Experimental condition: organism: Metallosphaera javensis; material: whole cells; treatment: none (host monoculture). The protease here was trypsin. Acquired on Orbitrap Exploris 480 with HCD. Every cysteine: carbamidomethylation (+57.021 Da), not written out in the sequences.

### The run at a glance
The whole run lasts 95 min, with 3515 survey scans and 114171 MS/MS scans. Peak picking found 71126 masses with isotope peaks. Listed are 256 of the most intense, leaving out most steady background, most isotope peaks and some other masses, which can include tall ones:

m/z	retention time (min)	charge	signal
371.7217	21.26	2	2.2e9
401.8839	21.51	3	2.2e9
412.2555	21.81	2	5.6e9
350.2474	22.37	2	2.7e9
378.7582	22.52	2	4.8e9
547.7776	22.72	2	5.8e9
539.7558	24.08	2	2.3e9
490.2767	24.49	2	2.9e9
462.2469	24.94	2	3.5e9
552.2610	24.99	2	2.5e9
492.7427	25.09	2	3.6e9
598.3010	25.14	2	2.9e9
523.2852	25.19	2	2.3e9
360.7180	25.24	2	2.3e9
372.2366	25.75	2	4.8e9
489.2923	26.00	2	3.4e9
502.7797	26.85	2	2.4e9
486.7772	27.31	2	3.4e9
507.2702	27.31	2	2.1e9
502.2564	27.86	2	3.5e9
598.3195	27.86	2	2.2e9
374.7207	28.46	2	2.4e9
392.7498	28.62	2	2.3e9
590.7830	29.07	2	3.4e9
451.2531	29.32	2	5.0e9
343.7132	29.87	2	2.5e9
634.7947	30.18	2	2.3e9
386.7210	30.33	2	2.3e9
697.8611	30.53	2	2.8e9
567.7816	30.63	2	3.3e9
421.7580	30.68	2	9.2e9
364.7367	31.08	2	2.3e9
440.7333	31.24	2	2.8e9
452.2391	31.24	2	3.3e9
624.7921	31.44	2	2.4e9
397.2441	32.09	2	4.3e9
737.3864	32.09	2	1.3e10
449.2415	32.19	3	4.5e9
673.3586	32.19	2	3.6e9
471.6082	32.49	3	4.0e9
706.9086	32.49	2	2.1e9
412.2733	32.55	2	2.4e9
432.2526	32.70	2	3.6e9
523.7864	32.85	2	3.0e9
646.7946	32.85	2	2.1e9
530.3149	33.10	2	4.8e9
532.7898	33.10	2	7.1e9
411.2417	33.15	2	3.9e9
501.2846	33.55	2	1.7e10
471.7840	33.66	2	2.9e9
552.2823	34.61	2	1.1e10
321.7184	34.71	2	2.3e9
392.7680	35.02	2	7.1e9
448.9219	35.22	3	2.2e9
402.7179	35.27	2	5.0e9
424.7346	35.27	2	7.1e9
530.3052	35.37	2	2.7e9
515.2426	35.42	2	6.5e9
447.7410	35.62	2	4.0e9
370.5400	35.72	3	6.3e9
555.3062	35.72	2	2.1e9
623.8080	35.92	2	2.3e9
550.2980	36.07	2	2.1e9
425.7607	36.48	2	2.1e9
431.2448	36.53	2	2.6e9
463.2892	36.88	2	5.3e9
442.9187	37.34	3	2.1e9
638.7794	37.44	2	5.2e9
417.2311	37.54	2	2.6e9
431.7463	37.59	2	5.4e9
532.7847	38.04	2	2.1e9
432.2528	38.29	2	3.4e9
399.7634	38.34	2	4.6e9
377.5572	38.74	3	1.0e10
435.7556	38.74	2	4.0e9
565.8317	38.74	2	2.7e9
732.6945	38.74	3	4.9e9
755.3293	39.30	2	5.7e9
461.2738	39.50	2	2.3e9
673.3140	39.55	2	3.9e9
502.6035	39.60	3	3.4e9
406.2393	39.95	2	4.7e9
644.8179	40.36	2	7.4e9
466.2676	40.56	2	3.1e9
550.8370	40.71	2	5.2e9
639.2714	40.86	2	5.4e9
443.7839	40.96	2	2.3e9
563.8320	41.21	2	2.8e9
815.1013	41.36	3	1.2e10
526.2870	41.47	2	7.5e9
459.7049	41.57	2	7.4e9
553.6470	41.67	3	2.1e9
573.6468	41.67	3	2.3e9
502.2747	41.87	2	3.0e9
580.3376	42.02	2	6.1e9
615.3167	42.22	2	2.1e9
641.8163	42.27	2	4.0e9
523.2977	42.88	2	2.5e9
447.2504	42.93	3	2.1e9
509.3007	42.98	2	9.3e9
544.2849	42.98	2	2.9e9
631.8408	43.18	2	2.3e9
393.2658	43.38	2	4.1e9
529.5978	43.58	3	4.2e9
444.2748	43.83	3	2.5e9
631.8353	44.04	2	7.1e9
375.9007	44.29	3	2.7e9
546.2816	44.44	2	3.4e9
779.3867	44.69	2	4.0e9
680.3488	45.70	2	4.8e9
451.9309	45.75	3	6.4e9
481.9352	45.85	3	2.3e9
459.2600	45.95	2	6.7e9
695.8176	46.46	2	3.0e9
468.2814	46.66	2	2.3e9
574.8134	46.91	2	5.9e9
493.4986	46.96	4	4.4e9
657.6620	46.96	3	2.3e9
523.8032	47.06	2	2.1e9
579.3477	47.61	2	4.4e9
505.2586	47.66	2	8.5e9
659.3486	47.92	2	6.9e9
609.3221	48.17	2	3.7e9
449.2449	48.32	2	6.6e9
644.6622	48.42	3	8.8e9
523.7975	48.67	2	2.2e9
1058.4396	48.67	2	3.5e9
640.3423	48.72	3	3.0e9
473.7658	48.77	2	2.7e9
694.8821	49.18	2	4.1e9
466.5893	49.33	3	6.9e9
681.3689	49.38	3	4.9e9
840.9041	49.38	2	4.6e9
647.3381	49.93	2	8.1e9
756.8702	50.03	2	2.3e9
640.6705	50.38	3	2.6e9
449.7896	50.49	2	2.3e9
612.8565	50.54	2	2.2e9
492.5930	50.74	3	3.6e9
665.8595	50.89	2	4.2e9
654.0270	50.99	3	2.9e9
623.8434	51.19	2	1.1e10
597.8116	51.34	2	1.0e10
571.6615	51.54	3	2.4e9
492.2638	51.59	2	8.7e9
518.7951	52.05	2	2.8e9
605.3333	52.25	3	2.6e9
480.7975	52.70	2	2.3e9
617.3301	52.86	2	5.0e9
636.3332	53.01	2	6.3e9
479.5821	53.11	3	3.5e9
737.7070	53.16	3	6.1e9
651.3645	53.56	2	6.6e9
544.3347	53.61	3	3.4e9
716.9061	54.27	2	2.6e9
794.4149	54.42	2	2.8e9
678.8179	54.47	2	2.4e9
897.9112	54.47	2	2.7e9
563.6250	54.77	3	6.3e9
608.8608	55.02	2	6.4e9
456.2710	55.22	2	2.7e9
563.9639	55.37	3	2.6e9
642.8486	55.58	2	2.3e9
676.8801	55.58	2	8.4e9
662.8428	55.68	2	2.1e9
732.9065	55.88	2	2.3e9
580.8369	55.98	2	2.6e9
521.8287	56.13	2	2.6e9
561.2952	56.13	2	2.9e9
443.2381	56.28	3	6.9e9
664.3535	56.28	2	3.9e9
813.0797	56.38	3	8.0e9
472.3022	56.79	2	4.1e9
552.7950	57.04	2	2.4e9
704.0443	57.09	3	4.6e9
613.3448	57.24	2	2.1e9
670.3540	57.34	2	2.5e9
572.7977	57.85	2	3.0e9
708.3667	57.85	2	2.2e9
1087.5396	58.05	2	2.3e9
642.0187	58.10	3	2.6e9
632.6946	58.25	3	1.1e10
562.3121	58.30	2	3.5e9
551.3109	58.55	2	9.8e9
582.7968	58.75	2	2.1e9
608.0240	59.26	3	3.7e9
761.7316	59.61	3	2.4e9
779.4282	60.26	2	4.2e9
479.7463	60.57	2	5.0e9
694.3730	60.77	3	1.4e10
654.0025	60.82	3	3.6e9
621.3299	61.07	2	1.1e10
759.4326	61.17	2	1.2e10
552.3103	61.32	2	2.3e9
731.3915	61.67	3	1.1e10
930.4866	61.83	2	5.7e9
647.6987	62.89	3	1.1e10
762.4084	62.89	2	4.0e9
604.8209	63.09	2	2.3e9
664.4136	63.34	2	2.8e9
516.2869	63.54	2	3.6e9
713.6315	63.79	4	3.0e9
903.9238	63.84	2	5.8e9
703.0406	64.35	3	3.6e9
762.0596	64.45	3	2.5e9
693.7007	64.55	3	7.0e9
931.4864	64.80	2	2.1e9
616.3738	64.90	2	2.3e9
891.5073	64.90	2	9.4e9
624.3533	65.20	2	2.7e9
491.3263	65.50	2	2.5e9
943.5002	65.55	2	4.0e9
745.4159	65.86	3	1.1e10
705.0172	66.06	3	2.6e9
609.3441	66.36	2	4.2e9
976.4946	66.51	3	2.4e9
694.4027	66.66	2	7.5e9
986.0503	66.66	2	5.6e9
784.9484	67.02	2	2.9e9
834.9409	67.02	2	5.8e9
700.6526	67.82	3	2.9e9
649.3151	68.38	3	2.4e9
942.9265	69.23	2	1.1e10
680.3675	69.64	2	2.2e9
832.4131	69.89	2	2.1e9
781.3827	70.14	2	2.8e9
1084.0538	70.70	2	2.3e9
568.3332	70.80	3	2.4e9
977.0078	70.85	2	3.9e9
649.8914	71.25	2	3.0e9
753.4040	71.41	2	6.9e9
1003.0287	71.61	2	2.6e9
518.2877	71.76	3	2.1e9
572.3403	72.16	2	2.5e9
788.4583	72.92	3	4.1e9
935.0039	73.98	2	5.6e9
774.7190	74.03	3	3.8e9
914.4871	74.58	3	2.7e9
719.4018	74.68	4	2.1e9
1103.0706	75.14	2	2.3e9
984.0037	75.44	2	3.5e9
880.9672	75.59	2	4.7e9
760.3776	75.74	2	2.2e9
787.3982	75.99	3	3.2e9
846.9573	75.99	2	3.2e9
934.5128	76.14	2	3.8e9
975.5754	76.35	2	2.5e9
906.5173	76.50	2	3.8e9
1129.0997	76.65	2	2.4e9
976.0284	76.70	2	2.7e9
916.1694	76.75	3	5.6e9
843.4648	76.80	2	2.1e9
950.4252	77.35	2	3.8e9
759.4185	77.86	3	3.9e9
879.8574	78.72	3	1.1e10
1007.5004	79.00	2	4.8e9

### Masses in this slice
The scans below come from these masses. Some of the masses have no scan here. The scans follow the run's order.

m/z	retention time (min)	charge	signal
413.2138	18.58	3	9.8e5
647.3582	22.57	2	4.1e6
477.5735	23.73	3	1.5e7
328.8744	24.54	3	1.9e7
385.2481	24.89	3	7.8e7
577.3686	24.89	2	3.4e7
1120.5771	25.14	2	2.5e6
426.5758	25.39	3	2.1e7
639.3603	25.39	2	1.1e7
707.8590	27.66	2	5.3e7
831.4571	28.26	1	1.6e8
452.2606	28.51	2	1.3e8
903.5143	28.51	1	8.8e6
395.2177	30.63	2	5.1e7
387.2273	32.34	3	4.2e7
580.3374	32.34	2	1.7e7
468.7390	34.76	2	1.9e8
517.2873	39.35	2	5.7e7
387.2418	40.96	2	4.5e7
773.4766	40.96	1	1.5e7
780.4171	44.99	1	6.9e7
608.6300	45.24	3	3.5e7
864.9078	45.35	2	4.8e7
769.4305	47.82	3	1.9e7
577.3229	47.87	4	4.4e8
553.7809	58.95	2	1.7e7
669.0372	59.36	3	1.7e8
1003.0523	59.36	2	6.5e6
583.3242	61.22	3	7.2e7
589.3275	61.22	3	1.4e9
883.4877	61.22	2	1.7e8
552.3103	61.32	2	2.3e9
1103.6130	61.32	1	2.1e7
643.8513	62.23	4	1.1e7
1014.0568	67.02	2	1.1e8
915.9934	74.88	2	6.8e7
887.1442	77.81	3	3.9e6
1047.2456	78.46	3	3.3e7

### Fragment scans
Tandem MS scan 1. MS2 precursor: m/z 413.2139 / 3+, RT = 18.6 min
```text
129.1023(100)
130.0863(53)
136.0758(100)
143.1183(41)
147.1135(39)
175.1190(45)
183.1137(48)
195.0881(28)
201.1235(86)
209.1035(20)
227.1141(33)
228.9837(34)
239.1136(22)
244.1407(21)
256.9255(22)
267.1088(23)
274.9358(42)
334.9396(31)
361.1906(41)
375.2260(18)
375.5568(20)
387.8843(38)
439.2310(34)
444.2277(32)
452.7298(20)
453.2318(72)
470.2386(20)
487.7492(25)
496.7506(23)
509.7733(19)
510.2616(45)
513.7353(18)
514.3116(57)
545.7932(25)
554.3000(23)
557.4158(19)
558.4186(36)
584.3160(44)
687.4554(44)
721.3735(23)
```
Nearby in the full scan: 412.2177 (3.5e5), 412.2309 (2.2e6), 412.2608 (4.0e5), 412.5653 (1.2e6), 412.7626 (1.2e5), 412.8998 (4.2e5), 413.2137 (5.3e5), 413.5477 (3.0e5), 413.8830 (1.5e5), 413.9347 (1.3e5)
Ranking: unassigned

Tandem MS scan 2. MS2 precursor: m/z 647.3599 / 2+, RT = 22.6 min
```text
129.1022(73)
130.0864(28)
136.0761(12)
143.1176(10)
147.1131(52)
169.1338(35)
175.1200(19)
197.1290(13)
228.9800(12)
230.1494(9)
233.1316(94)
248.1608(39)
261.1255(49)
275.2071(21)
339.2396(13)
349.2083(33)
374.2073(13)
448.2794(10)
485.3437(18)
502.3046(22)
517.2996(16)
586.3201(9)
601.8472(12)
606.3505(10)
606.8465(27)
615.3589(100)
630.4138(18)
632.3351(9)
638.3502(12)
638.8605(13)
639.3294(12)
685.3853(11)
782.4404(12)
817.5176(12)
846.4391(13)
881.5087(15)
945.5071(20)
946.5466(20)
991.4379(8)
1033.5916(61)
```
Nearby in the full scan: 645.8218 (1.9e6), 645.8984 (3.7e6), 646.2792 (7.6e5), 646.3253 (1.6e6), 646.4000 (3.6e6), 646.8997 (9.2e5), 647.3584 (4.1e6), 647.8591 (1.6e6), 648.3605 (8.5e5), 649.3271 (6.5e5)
Ranking:
1. M[Oxidation]LSENK[Methyl]LVTTK (0.85)
2. none of these (0.15)
Assignments: 129.1022 y1-H2O, 130.0864 y1-NH3, 147.1131 y1, 197.1290 b2-CH4SO, 230.1494 y2-H2O, 233.1316 a2, 248.1608 y2, 261.1255 b2, 349.2083 y3, 448.2794 y4, 517.2996 y9^2, 615.3589 parent-CH4SO^2, 638.3502 parent-H2O^2, 782.4404 b7-CH4SO, 817.5176 y7, 846.4391 b7, 881.5087 b8-CH4SO, 945.5071 b8, 1033.5916 y9

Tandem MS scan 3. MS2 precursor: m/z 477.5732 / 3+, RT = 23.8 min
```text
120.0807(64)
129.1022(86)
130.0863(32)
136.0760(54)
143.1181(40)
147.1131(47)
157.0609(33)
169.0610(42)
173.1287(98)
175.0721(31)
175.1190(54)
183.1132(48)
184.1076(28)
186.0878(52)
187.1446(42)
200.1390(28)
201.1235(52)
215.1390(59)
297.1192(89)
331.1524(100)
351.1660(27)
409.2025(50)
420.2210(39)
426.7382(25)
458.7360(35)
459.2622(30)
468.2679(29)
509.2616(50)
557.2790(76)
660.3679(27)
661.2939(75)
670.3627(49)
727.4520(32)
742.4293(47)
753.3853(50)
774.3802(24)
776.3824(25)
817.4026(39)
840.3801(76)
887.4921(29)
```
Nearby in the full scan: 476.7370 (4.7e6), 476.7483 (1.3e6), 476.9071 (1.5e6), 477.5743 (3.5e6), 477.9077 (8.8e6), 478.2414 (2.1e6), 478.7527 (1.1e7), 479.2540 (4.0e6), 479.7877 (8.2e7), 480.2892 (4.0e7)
Ranking: unknown

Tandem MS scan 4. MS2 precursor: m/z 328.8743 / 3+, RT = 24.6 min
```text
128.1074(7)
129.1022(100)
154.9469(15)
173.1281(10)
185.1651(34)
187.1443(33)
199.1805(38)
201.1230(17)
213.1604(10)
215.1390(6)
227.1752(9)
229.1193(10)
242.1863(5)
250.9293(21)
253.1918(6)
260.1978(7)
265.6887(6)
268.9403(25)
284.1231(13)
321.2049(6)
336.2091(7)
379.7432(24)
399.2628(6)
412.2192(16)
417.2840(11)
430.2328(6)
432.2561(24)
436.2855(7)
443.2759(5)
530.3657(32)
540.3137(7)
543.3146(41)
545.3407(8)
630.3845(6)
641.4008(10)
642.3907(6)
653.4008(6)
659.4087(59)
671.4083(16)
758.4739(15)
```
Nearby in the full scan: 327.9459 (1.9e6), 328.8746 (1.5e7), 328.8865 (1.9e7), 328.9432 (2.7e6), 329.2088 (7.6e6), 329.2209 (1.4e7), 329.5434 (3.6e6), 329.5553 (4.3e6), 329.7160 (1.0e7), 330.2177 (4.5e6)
Ranking: not identified

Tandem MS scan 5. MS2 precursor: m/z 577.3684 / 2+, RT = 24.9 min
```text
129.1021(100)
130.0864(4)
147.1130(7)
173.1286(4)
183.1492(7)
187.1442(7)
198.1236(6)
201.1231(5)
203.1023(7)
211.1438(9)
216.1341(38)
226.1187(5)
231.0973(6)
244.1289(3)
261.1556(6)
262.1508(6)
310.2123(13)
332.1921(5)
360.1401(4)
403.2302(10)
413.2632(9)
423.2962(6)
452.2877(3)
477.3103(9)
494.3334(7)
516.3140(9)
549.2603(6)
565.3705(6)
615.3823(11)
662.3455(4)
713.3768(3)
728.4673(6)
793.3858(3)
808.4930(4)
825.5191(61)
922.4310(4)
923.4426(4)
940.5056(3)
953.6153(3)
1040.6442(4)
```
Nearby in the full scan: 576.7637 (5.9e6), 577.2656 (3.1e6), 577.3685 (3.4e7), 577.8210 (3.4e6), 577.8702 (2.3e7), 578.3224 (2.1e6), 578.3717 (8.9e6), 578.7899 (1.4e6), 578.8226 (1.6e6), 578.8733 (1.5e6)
Ranking:
1. ISKPIVIAANK (0.99)
Assignments: 129.1021 y1-H2O, 130.0864 y1-NH3, 147.1130 y1, 173.1286 a2, 201.1231 b2, 244.1289 y2-NH3, 261.1556 y2, 310.2123 int. PIV, 332.1921 y3, 403.2302 y4, 413.2632 y8^2, 423.2962 int. PIVI, 477.3103 y9^2, 494.3334 int. PIVIA, 516.3140 y5, 565.3705 int. PIVIAA, 615.3823 y6, 728.4673 y7, 808.4930 y8-NH3, 825.5191 y8, 953.6153 y9, 1040.6442 y10

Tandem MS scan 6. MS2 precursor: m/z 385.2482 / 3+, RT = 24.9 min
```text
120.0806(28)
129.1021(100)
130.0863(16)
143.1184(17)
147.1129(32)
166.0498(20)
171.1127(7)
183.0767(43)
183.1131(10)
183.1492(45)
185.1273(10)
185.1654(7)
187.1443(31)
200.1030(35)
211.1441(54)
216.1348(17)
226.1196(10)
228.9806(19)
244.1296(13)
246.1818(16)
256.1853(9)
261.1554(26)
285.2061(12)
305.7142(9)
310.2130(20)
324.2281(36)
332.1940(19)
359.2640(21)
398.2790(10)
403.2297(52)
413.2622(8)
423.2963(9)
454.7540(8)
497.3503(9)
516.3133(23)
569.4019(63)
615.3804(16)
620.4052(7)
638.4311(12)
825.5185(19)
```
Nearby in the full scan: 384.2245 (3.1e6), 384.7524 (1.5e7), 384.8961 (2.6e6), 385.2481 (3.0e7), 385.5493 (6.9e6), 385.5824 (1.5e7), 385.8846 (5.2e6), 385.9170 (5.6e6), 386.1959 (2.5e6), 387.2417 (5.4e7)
Same neutral mass as scan 5, in a different charge state and at about the same time. Recurring here: scan 5's y1, y2, y3, y4, y5, y6, y8 and y8^2.
Ranking:
1. ISKPIVIAANK (0.99)
Assignments: 129.1021 y1-H2O, 130.0863 y1-NH3, 147.1129 y1, 183.1131 b2-H2O, 244.1296 y2-NH3, 261.1554 y2, 310.2130 int. PIV, 332.1940 y3, 403.2297 y4, 413.2622 y8^2, 423.2963 int. PIVI, 516.3133 y5, 615.3804 y6, 620.4052 b6-H2O, 825.5185 y8

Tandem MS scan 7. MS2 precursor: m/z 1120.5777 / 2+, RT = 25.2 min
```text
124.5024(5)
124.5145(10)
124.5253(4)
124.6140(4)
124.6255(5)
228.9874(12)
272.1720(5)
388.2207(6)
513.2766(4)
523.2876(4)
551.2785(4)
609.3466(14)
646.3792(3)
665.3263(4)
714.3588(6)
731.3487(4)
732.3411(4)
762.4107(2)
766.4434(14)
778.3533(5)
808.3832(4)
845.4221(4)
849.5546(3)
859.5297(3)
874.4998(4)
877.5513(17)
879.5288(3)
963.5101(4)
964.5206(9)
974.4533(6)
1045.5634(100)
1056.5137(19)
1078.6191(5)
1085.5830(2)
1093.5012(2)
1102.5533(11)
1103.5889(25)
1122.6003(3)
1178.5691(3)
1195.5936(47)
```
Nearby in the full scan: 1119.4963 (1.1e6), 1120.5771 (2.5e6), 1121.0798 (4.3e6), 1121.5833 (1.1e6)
Ranking: no confident match

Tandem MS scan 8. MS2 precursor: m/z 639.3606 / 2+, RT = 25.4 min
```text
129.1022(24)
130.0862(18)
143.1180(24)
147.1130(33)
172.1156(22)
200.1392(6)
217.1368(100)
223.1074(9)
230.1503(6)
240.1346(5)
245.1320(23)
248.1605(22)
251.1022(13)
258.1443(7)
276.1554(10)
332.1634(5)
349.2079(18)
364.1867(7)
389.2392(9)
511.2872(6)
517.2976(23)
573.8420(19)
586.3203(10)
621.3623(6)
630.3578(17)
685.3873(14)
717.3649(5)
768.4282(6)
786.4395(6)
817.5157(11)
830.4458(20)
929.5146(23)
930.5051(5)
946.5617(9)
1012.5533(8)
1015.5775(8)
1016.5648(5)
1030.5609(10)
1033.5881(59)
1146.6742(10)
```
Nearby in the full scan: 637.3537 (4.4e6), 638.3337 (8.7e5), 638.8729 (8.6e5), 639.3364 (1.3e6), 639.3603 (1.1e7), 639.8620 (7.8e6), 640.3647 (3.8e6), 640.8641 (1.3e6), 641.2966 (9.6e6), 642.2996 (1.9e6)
Compared with scan 2, this peptide measures about 16.00 Da lighter. The peaks in common include scan 2's y1, y2, y3, y7, y9 and y9^2. Moved by the same mass: scan 2's b2 to 245.1320, b7 to 830.4458, b8 to 929.5146.
Ranking:
1. MLSENK[Methyl]LVTTK (0.85)
2. none of these (0.15)
Assignments: 129.1022 y1-H2O, 130.0862 y1-NH3, 147.1130 y1, 217.1368 a2, 230.1503 y2-H2O, 245.1320 b2, 248.1605 y2, 332.1634 b3, 349.2079 y3, 517.2976 y9^2, 573.8420 y10^2, 630.3578 parent-H2O^2, 717.3649 b6, 817.5157 y7, 830.4458 b7, 929.5146 b8, 946.5617 y8, 1012.5533 b9-H2O, 1015.5775 y9-H2O, 1016.5648 y9-NH3, 1030.5609 b9, 1033.5881 y9, 1146.6742 y10

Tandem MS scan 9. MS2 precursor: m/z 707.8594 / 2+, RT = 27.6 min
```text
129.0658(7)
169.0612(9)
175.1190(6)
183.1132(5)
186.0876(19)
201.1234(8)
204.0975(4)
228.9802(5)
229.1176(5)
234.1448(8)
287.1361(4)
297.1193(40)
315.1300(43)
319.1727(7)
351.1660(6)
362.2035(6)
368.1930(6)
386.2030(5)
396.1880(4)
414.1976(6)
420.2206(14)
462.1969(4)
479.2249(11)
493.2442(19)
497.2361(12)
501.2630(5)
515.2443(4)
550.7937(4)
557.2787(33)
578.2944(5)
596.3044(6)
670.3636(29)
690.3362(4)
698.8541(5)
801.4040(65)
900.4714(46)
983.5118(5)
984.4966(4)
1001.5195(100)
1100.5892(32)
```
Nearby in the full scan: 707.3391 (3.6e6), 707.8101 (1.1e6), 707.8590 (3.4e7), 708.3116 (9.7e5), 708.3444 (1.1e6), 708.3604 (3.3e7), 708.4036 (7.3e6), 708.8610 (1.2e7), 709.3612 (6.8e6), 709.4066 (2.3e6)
Ranking: no reliable match

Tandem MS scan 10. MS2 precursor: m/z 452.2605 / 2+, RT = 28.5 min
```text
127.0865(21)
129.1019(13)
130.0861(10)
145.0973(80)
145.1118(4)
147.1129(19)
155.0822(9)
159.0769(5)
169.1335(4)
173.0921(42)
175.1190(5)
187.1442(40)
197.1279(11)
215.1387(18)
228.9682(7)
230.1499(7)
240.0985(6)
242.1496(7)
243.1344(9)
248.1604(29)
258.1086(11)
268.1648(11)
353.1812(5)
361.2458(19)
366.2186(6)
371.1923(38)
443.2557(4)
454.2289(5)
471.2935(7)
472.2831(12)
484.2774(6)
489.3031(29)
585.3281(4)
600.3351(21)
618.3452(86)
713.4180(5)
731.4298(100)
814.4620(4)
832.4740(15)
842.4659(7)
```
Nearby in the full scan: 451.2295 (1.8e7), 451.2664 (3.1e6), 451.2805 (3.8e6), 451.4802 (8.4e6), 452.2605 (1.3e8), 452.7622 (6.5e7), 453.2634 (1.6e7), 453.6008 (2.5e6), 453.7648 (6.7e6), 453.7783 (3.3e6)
Ranking:
1. ATLEQLTK (0.99)
Assignments: 129.1019 y1-H2O, 130.0861 y1-NH3, 145.0973 a2, 147.1129 y1, 155.0822 b2-H2O, 173.0921 b2, 187.1442 int. TL-CO, 197.1279 int. TL-H2O, 215.1387 int. TL, 230.1499 y2-H2O, 240.0985 int. EQ-H2O, 242.1496 int. QL, 243.1344 int. LE, 248.1604 y2, 258.1086 int. EQ, 268.1648 b3-H2O, 353.1812 int. LEQ-H2O, 361.2458 y3, 366.2186 y6^2, 371.1923 int. LEQ, 443.2557 parent-H2O^2, 471.2935 y4-H2O, 484.2774 int. LEQL, 489.3031 y4, 600.3351 y5-H2O, 618.3452 y5, 713.4180 y6-H2O, 731.4298 y6, 814.4620 y7-H2O, 832.4740 y7

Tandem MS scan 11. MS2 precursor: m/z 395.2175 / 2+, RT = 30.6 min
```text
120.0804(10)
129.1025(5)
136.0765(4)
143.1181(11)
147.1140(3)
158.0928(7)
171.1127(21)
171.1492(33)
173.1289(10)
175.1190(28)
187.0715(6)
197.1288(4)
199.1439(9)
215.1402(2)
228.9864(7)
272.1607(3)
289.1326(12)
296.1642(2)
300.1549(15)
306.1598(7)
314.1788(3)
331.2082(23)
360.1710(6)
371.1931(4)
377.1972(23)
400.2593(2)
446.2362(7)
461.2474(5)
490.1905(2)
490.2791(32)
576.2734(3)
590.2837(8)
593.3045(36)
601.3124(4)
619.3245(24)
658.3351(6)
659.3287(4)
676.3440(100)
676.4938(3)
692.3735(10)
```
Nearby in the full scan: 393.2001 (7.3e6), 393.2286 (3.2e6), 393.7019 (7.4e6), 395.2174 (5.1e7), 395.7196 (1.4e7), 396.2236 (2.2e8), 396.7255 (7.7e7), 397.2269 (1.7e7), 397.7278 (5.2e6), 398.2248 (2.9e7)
Ranking:
1. LGELAMR (0.98)
Assignments: 143.1181 a2, 158.0928 y1-NH3, 171.1127 b2, 175.1190 y1, 187.0715 int. GE, 272.1607 a3, 289.1326 y2-NH3, 300.1549 b3, 306.1598 y2, 360.1710 y3-NH3, 371.1931 int. GELA, 377.1972 y3, 490.2791 y4, 601.3124 y5-H2O, 619.3245 y5, 658.3351 y6-H2O, 676.3440 y6

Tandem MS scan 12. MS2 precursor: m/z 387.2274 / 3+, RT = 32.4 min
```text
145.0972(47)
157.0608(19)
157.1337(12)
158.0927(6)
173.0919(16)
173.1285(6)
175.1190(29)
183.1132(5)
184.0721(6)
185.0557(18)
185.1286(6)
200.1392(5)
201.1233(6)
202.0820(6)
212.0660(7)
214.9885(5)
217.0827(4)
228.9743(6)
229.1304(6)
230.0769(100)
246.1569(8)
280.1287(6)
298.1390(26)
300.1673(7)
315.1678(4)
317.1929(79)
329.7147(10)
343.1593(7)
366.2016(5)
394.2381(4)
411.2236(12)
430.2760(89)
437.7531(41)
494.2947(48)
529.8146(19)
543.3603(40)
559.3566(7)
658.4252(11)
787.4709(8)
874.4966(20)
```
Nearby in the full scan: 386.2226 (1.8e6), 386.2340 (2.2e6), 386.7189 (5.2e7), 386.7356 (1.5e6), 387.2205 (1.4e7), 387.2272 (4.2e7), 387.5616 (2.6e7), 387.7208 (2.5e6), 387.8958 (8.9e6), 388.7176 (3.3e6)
Ranking:
1. TALSEVEK[Methyl]LR (0.65)
2. TALSEVE[Methyl]KLR (0.20)
Assignments under the best match: 145.0972 a2, 158.0927 y1-NH3, 173.0919 b2, 175.1190 y1, 329.7147 y5^2, 394.2381 y6^2, 437.7531 y7^2, 494.2947 y8^2, 529.8146 y9^2, 559.3566 y4, 658.4252 y5, 787.4709 y6, 874.4966 y7

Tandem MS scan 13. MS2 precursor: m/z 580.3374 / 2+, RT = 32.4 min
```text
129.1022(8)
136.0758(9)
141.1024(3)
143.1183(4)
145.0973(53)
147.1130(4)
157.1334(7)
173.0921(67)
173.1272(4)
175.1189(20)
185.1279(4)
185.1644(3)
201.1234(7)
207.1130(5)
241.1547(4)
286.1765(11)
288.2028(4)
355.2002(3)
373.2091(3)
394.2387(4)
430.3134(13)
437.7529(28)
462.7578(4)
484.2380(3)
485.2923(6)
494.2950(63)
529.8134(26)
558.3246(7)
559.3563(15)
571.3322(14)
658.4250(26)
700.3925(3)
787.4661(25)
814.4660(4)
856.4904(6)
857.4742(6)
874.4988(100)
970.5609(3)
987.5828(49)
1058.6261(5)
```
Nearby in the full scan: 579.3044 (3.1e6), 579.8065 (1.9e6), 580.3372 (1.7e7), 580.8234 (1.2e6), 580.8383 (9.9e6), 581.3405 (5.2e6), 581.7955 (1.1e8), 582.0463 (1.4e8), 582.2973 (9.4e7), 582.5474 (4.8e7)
Ranking:
1. TALSEVEK[Methyl]LR (0.90)
Assignments: 145.0973 a2, 157.1334 int. AL-CO, 173.0921 b2, 173.1272 int. LS-CO, 175.1189 y1, 185.1279 int. AL, 201.1234 int. LS, 286.1765 b3, 288.2028 y2, 355.2002 b4-H2O, 373.2091 b4, 394.2387 y6^2, 430.3134 y3, 437.7529 y7^2, 484.2380 b5-H2O, 485.2923 y8-H2O^2, 494.2950 y8^2, 529.8134 y9^2, 559.3563 y4, 571.3322 parent-H2O^2, 658.4250 y5, 787.4661 y6, 856.4904 y7-H2O, 857.4742 y7-NH3, 874.4988 y7, 970.5609 y8-NH3, 987.5828 y8, 1058.6261 y9

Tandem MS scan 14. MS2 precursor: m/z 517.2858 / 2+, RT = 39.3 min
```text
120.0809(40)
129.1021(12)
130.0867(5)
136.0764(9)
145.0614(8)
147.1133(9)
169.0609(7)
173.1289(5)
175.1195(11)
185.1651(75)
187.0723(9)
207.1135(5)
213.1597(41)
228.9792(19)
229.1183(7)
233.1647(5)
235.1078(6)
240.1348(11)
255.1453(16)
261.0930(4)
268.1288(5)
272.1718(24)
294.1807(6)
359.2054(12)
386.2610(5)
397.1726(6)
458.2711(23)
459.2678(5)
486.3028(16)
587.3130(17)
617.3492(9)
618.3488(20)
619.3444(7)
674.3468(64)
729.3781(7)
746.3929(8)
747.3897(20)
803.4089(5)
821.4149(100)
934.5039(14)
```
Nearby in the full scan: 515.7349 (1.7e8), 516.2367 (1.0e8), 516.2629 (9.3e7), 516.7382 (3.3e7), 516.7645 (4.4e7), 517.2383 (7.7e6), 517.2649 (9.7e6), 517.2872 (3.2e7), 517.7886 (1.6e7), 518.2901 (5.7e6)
Ranking:
1. VLFSEVSPR (0.99)
Assignments: 120.0809 Imm-F, 175.1195 y1, 185.1651 a2, 207.1135 int. FS-CO, 213.1597 b2, 229.1183 int. EV, 235.1078 int. FS, 255.1453 y2-NH3, 272.1718 y2, 359.2054 y3, 458.2711 y4, 587.3130 y5, 674.3468 y6, 803.4089 y7-H2O, 821.4149 y7, 934.5039 y8

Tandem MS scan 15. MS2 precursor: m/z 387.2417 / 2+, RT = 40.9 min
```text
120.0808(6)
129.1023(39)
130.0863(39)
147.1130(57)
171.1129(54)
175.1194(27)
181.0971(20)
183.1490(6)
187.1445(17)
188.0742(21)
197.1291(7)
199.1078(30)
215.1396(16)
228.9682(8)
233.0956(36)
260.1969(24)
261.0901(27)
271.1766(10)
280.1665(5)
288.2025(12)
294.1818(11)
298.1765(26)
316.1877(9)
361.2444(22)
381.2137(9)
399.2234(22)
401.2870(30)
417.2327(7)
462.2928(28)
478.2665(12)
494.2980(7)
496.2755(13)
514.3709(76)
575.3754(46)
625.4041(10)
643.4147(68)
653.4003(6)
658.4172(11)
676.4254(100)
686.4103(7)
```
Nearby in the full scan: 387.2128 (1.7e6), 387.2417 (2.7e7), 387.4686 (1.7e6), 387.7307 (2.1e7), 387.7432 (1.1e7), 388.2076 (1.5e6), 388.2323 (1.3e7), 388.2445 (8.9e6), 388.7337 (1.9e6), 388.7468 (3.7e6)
Ranking:
1. PTLTTLK (0.99)
Assignments: 129.1023 y1-H2O, 130.0863 y1-NH3, 147.1130 y1, 171.1129 a2, 181.0971 b2-H2O, 187.1445 int. TL-CO, 197.1291 int. TL-H2O, 199.1078 b2, 215.1396 int. TL, 260.1969 y2, 294.1818 b3-H2O, 298.1765 int. TLT-H2O, 316.1877 int. TLT, 361.2444 y3, 417.2327 int. TLTT, 462.2928 y4, 496.2755 b5-H2O, 575.3754 y5, 658.4172 y6-H2O, 676.4254 y6

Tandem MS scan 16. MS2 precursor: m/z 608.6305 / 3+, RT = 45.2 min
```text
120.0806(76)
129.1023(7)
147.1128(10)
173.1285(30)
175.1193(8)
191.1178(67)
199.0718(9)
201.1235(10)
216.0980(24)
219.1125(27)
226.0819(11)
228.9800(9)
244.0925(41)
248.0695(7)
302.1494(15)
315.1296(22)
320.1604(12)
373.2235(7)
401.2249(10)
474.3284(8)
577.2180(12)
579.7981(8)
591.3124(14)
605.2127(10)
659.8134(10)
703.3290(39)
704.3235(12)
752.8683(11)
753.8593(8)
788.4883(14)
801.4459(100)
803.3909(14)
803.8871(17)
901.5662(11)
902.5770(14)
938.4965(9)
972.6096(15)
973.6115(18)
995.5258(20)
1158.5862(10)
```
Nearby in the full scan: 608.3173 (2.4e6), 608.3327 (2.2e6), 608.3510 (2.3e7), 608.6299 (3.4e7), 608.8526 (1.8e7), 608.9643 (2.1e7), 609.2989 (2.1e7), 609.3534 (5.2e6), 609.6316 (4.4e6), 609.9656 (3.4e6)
Ranking:
1. AFTVSCYGHPLSELSR (0.99)
Assignments: 120.0806 Imm-F, 173.1285 int. TV-CO, 175.1193 y1, 191.1178 a2, 201.1235 int. TV, 219.1125 b2, 248.0695 int. SC, 302.1494 b3-H2O, 320.1604 b3, 401.2249 y7^2, 579.7981 y10^2, 591.3124 y5, 659.8134 y11^2, 703.3290 y12^2, 752.8683 y13^2, 801.4459 y7, 803.3909 y14^2, 803.8871 y14^2 13C, 938.4965 y8, 995.5258 y9, 1158.5862 y10

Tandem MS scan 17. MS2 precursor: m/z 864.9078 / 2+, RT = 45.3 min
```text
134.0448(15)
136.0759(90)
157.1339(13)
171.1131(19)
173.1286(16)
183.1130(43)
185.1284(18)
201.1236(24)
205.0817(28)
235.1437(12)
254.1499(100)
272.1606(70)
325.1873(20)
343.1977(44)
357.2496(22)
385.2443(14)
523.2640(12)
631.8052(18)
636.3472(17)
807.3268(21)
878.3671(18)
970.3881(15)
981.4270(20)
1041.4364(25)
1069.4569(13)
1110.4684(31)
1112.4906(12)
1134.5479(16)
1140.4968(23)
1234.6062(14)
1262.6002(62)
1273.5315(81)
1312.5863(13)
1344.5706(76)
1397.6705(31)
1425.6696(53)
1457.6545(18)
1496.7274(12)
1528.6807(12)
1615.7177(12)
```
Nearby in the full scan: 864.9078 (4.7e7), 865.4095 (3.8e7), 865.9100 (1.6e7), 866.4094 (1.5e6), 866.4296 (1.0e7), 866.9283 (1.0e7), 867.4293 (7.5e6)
Ranking:
1. ISALAYEDRDQYVAD (0.99)
Assignments: 134.0448 y1, 136.0759 Imm-Y, 157.1339 int. AL-CO, 171.1131 int. VA, 173.1286 a2, 183.1130 b2-H2O, 185.1284 int. AL, 201.1236 b2, 205.0817 y2, 254.1499 b3-H2O, 272.1606 b3, 343.1977 int. SALA, 357.2496 a4, 385.2443 b4, 631.8052 b11^2, 981.4270 y8, 1110.4684 y9, 1134.5479 b10, 1234.6062 a11, 1262.6002 b11, 1273.5315 y10, 1344.5706 y11, 1397.6705 a12, 1425.6696 b12, 1457.6545 y12, 1528.6807 y13, 1615.7177 y14

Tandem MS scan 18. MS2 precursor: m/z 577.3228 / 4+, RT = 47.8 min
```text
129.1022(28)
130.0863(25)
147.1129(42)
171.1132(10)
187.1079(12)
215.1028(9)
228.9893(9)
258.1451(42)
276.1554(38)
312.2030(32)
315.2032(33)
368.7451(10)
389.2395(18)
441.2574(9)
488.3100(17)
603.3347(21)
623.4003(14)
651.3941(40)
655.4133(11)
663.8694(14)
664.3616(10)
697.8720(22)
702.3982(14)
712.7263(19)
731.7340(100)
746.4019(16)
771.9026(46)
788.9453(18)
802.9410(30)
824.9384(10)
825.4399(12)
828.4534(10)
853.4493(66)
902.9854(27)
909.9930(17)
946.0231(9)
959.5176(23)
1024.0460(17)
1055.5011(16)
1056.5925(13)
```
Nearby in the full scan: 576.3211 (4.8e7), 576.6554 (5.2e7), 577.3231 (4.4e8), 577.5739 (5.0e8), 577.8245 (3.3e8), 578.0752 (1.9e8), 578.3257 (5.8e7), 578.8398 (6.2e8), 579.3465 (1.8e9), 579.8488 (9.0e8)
Ranking:
1. LGNRPLLSEEREPLVDVIEK (0.99)
Assignments: 129.1022 y1-H2O, 130.0863 y1-NH3, 147.1129 y1, 171.1132 b2, 187.1079 int. VD-CO, 215.1028 int. VD, 258.1451 y2-H2O, 276.1554 y2, 389.2395 y3, 441.2574 b4, 488.3100 y4, 603.3347 y5, 623.4003 a6, 651.3941 b6, 663.8694 y11^2, 697.8720 b12^2, 702.3982 y6, 712.7263 y18^3, 731.7340 y19^3, 746.4019 b13^2, 771.9026 y13^2, 802.9410 b14^2, 828.4534 y14^2, 909.9930 b16^2, 959.5176 b17^2

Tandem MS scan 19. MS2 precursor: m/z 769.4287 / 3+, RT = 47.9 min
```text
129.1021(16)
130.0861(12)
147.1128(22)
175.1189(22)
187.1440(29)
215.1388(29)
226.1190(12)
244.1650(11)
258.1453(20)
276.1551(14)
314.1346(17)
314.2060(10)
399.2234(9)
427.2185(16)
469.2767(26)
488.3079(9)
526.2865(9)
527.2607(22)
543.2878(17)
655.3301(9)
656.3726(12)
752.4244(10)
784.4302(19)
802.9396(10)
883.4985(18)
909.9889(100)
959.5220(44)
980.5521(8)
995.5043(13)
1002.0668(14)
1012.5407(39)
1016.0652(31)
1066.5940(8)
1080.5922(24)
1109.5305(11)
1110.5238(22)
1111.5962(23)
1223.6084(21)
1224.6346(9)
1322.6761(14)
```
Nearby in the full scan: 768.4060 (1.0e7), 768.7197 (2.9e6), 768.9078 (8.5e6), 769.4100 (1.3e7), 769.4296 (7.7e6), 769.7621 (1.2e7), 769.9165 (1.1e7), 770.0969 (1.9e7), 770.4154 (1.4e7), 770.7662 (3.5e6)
Same neutral mass as scan 18, in a different charge state and at about the same time. Recurring here: scan 18's b14^2, b16^2, b17^2, y1, y2 and y4.
Ranking:
1. LGNRPLLSEEREPLVDVIEK (0.90)
Assignments: 129.1021 y1-H2O, 130.0861 y1-NH3, 147.1128 y1, 258.1453 y2-H2O, 276.1551 y2, 314.2060 int. LLS, 488.3079 y4, 802.9396 b14^2, 909.9889 b16^2, 959.5220 b17^2, 980.5521 b9, 1016.0652 b18^2, 1080.5922 b19^2

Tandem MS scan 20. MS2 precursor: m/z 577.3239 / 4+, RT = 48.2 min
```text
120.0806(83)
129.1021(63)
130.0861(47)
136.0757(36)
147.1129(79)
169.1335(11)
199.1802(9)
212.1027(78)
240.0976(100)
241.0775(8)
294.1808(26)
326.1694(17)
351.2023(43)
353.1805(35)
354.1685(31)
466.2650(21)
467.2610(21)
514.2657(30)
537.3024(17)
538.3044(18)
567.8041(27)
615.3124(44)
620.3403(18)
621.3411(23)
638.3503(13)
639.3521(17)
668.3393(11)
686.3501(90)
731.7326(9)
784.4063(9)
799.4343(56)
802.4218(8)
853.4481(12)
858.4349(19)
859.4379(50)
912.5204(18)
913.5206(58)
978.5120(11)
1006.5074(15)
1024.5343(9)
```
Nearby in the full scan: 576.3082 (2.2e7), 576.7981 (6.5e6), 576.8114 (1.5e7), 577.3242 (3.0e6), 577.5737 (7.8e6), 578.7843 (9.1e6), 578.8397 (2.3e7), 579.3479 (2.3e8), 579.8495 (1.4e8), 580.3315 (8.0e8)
Ranking:
1. LGNRPLLSEEREPLVDVIEK (0.60)
2. none of these (0.40)
Assignments: 129.1021 y1-H2O, 130.0861 y1-NH3, 147.1129 y1, 538.3044 b5, 731.7326 y19^3

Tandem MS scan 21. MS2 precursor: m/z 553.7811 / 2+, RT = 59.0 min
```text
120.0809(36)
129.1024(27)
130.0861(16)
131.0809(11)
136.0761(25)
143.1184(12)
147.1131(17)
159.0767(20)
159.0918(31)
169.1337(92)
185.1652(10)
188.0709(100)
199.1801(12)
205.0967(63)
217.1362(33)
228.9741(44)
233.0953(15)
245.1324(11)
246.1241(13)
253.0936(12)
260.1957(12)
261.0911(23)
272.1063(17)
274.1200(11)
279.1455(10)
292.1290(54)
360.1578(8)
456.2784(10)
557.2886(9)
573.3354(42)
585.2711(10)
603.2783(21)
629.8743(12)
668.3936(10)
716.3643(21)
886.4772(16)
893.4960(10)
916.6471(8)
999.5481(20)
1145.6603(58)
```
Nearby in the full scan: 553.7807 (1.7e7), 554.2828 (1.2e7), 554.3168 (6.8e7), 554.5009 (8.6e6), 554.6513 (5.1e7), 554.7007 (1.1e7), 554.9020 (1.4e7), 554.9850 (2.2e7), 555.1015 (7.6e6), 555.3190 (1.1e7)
Ranking:
1. MEVKDIVSW (0.95)
Assignments: 159.0918 Imm-W, 205.0967 y1, 233.0953 a2, 261.0911 b2, 274.1200 y2-H2O, 292.1290 y2, 360.1578 b3, 456.2784 int. VKDI, 585.2711 b5-H2O, 603.2783 b5, 716.3643 b6

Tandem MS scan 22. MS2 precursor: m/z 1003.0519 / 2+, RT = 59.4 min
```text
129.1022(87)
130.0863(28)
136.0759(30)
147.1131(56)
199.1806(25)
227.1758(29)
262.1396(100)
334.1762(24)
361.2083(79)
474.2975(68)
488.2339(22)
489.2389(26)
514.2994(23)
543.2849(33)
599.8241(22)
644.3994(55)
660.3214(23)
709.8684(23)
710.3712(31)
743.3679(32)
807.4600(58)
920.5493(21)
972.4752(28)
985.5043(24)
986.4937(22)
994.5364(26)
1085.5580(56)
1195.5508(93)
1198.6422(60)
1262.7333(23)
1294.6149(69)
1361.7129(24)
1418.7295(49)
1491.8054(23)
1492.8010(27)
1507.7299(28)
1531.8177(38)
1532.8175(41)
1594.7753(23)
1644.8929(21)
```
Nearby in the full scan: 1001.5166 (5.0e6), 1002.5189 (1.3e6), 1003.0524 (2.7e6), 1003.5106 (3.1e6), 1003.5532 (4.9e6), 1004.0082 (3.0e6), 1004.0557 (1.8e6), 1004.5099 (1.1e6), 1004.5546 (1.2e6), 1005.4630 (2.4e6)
Ranking:
1. KAGGSINDTQLIYGIIVDK (0.99)
Assignments: 129.1022 y1-H2O, 130.0863 y1-NH3, 136.0759 Imm-Y, 147.1131 y1, 199.1806 int. LI-CO, 227.1758 int. LI, 262.1396 y2, 334.1762 int. IYG, 361.2083 y3, 474.2975 y4, 514.2994 b6, 543.2849 b11^2, 599.8241 b12^2, 644.3994 y6, 709.8684 b14^2, 710.3712 b14^2 13C, 743.3679 b8, 807.4600 y7, 920.5493 y8, 972.4752 b10, 994.5364 parent-NH3^2, 1085.5580 b11, 1198.6422 b12, 1262.7333 y11, 1361.7129 b13, 1418.7295 b14, 1491.8054 y13, 1492.8010 y13 13C, 1531.8177 b15, 1532.8175 b15 13C, 1644.8929 b16

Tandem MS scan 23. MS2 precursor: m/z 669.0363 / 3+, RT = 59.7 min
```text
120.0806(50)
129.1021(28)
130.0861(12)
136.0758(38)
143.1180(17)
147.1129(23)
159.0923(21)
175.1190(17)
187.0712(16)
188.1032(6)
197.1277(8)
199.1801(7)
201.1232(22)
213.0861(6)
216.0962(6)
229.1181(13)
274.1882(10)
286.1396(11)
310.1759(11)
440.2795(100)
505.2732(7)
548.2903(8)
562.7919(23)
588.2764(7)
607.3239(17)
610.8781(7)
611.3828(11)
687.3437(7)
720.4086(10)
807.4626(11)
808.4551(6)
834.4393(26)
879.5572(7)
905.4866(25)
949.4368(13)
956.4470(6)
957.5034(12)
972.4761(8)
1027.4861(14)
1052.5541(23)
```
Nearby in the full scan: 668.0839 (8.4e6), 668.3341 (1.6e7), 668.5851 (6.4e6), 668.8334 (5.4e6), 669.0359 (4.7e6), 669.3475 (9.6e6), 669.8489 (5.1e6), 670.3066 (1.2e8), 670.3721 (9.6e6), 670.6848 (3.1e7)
The same neutral mass as scan 22, in a different charge state and at about the same time. Shared peaks include scan 22's b10, y1 and y7.
Ranking:
1. KAGGSINDTQLIYGIIVDK (0.60)
2. none of these (0.40)
Assignments: 120.0806 b3-H2O^2, 129.1021 y1-H2O, 130.0861 y1-NH3, 136.0758 Imm-Y, 147.1129 y1, 807.4626 y7, 972.4761 b10

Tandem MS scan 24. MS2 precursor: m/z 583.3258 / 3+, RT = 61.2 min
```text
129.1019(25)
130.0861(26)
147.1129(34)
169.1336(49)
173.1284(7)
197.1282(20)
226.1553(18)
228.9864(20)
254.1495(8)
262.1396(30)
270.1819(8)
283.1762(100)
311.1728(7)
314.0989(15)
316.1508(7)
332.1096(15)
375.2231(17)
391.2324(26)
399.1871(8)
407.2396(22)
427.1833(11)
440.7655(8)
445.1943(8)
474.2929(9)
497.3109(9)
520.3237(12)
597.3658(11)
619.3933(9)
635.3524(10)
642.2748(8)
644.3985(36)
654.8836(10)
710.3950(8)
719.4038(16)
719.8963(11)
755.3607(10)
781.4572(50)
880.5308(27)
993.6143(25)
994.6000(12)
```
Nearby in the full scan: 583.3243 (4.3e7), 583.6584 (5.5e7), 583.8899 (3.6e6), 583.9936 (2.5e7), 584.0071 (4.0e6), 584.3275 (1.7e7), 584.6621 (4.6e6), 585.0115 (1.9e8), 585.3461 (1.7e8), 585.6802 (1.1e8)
Ranking:
1. GGT[Dehydrated]IEDSILVHGLVLDK (0.60)
2. GGTIE[Dehydrated]DSILVHGLVLDK (0.20)
3. none of these (0.20)
Assignments under the best match: 129.1019 y1-H2O, 130.0861 y1-NH3, 147.1129 y1, 169.1336 int. T[Dehydrated]I-CO, 197.1282 int. T[Dehydrated]I, 254.1495 int. GT[Dehydrated]I, 262.1396 y2, 270.1819 int. GLV, 283.1762 a4, 311.1728 b4, 314.0989 int. EDS-H2O, 316.1508 int. DSI, 332.1096 int. EDS, 375.2231 y3, 391.2324 y7^2, 407.2396 int. LVHG, 440.7655 y8^2, 445.1943 int. IEDS, 474.2929 y4, 497.3109 y9^2, 597.3658 y11^2, 642.2748 b7, 644.3985 y6, 654.8836 y12^2, 710.3950 y13-H2O^2, 719.4038 y13^2, 755.3607 b8, 781.4572 y7, 880.5308 y8, 993.6143 y9

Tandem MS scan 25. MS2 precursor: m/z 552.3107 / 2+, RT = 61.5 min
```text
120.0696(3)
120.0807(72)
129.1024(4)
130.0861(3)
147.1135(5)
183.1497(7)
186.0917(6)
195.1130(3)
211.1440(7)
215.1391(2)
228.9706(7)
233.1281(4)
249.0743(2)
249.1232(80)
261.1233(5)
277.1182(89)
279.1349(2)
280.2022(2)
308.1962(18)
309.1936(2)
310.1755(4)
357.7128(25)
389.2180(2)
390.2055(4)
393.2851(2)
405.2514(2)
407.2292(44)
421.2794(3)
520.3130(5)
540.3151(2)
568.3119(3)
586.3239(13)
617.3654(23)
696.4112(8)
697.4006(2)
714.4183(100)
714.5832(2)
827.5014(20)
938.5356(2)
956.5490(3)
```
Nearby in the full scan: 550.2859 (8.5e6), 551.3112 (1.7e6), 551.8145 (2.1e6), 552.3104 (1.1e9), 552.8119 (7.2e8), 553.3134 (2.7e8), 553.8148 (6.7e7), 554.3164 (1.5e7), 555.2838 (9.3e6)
Ranking:
1. FELPPLPYK (0.99)
Assignments: 120.0807 Imm-F, 129.1024 y1-H2O, 130.0861 y1-NH3, 147.1135 y1, 183.1497 int. LP-CO, 195.1130 int. PP, 211.1440 int. LP, 233.1281 int. PY-CO, 249.1232 a2, 261.1233 int. PY, 277.1182 b2, 308.1962 int. LPP, 310.1755 y2, 357.7128 y6^2, 389.2180 y3-H2O, 390.2055 b3, 405.2514 int. PPLP, 407.2292 y3, 421.2794 int. LPPL, 520.3130 y4, 568.3119 int. PPLPY, 617.3654 y5, 714.4183 y6, 827.5014 y7, 938.5356 y8-H2O, 956.5490 y8

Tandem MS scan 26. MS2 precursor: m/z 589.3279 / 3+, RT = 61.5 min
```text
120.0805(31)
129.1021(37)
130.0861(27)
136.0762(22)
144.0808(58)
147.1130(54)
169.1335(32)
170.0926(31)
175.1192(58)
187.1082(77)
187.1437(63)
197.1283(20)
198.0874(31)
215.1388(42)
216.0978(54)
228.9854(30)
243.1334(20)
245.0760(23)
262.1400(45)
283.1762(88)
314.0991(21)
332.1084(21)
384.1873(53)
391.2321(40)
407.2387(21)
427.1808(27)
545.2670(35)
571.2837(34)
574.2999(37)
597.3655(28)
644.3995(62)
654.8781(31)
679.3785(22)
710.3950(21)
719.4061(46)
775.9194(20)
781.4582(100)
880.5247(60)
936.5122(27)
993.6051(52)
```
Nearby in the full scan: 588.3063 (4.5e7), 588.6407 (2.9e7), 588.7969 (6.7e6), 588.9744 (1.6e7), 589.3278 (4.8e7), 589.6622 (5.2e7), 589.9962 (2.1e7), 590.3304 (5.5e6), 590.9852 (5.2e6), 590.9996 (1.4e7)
Ranking:
1. GGTIEDSILVHGLVLDK (0.99)
Assignments: 129.1021 y1-H2O, 130.0861 y1-NH3, 147.1130 y1, 187.1437 int. TI-CO, 197.1283 int. TI-H2O, 198.0874 b3-H2O, 215.1388 int. TI, 216.0978 b3, 243.1334 int. IE, 245.0760 int. ED, 262.1400 y2, 314.0991 int. EDS-H2O, 332.1084 int. EDS, 391.2321 y7^2, 407.2387 int. LVHG, 597.3655 y11^2, 644.3995 y6, 654.8781 y12^2, 710.3950 y13-H2O^2, 719.4061 y13^2, 781.4582 y7, 880.5247 y8, 993.6051 y9

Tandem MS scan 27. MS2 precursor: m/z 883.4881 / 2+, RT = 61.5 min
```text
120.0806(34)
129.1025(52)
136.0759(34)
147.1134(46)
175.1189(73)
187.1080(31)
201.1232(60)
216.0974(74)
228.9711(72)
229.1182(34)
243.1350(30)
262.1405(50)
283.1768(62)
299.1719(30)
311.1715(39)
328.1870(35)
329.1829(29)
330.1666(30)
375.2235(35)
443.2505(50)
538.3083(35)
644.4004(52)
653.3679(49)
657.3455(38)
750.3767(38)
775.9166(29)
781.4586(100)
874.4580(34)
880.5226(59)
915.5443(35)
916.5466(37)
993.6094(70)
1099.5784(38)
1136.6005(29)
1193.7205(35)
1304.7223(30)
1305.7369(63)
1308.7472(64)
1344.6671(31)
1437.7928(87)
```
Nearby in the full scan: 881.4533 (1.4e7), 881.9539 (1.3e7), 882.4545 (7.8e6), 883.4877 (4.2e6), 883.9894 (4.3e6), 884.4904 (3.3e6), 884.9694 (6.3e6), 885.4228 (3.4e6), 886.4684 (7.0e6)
Same neutral mass as scan 26, in a different charge state and at about the same time. The peaks in common include that scan's b3, y1, y2, y6, y7, y8 and y9.
Ranking:
1. GGTIEDSILVHGLVLDK (0.99)
Assignments: 129.1025 y1-H2O, 147.1134 y1, 216.0974 b3, 262.1405 y2, 311.1715 b4-H2O, 328.1870 int. VLD, 329.1829 b4, 375.2235 y3, 644.4004 y6, 781.4586 y7, 880.5226 y8, 993.6094 y9, 1193.7205 y11, 1308.7472 y12, 1437.7928 y13

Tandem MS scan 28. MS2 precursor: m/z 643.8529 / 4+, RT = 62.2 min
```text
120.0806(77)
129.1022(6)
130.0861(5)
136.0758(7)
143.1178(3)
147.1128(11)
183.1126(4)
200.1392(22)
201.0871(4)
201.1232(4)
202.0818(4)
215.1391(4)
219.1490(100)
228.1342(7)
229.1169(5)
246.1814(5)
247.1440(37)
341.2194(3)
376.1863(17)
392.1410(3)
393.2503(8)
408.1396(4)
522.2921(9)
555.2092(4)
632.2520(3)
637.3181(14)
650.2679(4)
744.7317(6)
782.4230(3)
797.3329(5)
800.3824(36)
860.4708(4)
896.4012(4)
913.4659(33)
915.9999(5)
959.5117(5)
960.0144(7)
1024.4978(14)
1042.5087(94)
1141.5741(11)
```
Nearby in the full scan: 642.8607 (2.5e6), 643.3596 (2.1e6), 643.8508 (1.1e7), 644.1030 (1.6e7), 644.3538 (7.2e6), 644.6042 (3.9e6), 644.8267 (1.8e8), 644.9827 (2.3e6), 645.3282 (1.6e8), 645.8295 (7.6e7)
Ranking:
1. NLLSNLSPQDRETAIK[Methyl]FWQAVK (0.15)
2. NLLSNLSPQD[Methyl]RETAIKFWQAVK (0.10)
3. NLLSNLSPQDRE[Methyl]TAIKFWQAVK (0.05)
4. none of these (0.70)
Assignments under the best match: 120.0806 Imm-F, 129.1022 y1-H2O, 130.0861 y1-NH3, 147.1128 y1, 200.1392 a2, 228.1342 b2, 246.1814 y2, 341.2194 b3, 744.7317 y19^3, 782.4230 y20^3, 915.9999 y15^2, 959.5117 y16^2, 960.0144 y16^2 13C

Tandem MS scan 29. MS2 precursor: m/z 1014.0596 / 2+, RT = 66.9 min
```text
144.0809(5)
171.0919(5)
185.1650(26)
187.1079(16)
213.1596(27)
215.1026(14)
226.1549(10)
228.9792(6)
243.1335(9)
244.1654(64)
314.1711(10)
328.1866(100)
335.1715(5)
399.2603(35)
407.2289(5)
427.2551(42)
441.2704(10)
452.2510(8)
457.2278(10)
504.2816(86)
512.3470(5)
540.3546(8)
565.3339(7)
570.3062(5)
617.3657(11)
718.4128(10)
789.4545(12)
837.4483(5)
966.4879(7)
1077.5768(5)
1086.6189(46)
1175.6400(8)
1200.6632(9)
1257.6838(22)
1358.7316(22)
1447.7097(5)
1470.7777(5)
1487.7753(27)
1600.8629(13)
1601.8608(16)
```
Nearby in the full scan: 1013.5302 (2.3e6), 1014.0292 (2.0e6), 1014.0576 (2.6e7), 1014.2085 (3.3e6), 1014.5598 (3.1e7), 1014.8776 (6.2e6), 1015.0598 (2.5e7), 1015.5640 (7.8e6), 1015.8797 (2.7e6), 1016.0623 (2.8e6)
Ranking:
1. LVDVIETGNPSLATIPYPK (0.99)
Assignments: 185.1650 a2, 187.1079 int. VD-CO, 213.1596 b2, 215.1026 int. VD, 226.1549 y2-H2O, 243.1335 int. IE, 244.1654 y2, 314.1711 int. VDV, 328.1866 b3, 399.2603 a4, 407.2289 y3, 427.2551 b4, 457.2278 int. DVIE, 504.2816 y4, 617.3657 y5, 718.4128 y6, 789.4545 y7, 1086.6189 y10, 1200.6632 y11, 1257.6838 y12, 1358.7316 y13, 1487.7753 y14, 1600.8629 y15, 1601.8608 y15 13C

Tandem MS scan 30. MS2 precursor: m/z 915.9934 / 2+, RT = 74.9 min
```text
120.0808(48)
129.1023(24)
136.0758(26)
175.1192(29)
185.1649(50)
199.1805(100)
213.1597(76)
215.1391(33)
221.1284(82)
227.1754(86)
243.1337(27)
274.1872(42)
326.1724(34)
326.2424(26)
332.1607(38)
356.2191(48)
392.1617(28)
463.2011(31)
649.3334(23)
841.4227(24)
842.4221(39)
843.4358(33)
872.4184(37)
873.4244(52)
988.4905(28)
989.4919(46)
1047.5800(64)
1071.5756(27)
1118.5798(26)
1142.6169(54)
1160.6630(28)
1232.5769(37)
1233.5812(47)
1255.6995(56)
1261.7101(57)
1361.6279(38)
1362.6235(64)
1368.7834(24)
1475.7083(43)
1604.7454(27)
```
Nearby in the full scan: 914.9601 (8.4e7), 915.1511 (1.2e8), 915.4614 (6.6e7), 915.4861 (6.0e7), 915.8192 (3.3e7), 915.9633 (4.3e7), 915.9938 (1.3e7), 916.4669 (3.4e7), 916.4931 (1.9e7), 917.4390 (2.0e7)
Ranking:
1. MPYAIIADINVLSSAPR (0.90)
Assignments: 136.0758 Imm-Y, 175.1192 y1, 392.1617 b3, 463.2011 b4, 1071.5756 y10, 1142.6169 y11, 1255.6995 y12, 1368.7834 y13

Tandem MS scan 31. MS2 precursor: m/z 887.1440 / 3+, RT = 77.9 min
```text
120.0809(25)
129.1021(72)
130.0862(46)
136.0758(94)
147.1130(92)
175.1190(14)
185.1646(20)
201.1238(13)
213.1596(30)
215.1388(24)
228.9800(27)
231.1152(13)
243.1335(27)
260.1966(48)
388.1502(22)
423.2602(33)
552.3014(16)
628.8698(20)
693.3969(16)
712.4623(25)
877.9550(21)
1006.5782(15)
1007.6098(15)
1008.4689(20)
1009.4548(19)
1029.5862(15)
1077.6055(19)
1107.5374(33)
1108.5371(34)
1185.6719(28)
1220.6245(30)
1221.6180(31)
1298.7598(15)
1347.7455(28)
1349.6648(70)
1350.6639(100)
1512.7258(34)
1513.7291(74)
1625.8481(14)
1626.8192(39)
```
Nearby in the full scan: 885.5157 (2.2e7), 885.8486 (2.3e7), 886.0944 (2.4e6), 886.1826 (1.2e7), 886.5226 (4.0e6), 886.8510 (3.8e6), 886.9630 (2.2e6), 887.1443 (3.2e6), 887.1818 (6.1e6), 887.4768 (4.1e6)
Ranking: no confident match

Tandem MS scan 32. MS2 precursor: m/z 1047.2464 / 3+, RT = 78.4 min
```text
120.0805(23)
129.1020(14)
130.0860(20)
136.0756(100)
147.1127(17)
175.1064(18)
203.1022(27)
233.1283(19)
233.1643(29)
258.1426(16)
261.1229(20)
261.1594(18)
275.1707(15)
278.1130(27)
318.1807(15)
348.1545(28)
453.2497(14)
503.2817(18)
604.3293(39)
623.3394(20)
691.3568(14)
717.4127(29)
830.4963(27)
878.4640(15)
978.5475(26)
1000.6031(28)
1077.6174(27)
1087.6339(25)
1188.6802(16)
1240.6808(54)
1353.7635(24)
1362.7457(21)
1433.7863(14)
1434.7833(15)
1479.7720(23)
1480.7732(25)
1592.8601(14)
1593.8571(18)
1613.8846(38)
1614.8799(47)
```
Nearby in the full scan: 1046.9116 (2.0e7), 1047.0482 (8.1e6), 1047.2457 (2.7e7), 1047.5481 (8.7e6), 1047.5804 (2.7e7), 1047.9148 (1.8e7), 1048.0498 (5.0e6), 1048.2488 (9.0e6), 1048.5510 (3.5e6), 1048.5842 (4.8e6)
Ranking:
1. IFGYLDSVLDKEVILASSTSGLLITEVQK as its M+1 isotope (0.99)
Assignments: 120.0805 Imm-F, 129.1020 y1-H2O, 130.0860 y1-NH3, 136.0756 Imm-Y, 147.1127 y1, 233.1643 a2, 258.1426 y2-NH3, 261.1594 b2, 275.1707 y2, 318.1807 b3, 503.2817 y4, 604.3293 y5, 717.4127 y6, 830.4963 y7, 1000.6031 y9, 1087.6339 y10, 1188.6802 y11, 1362.7457 y13, 1433.7863 y14, 1434.7833 y14 13C, 1479.7720 b13, 1480.7732 b13 13C, 1592.8601 b14, 1593.8571 b14 13C

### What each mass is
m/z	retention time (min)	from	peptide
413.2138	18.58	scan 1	not assigned
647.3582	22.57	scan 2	M[Oxidation]LSENK[Methyl]LVTTK
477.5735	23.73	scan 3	not assigned
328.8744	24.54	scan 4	not assigned
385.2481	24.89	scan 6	ISKPIVIAANK
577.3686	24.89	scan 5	ISKPIVIAANK
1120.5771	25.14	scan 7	not assigned
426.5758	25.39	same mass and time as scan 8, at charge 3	MLSENK[Methyl]LVTTK
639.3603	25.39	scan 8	MLSENK[Methyl]LVTTK
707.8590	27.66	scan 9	not assigned
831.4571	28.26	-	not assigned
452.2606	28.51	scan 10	ATLEQLTK
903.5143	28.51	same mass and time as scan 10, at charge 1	ATLEQLTK
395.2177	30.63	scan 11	LGELAMR
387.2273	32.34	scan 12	TALSEVEK[Methyl]LR (site uncertain)
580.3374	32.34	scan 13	TALSEVEK[Methyl]LR
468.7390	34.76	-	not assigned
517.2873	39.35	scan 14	VLFSEVSPR
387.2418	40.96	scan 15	PTLTTLK
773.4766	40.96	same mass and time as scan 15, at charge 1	PTLTTLK
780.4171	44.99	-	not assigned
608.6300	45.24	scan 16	AFTVSCYGHPLSELSR
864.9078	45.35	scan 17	ISALAYEDRDQYVAD
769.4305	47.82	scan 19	LGNRPLLSEEREPLVDVIEK
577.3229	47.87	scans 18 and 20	LGNRPLLSEEREPLVDVIEK
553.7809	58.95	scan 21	MEVKDIVSW
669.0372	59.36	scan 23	KAGGSINDTQLIYGIIVDK (uncertain)
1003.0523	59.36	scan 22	KAGGSINDTQLIYGIIVDK
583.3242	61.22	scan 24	GGT[Dehydrated]IEDSILVHGLVLDK (uncertain)
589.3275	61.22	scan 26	GGTIEDSILVHGLVLDK
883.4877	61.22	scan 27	GGTIEDSILVHGLVLDK
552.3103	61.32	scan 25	FELPPLPYK
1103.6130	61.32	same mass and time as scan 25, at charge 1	FELPPLPYK
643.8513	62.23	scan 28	NLLSNLSPQDRETAIK[Methyl]FWQAVK (only a guess)
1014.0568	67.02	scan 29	LVDVIETGNPSLATIPYPK
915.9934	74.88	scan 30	MPYAIIADINVLSSAPR
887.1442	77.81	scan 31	not assigned
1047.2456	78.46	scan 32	IFGYLDSVLDKEVILASSTSGLLITEVQK as its M+1 isotope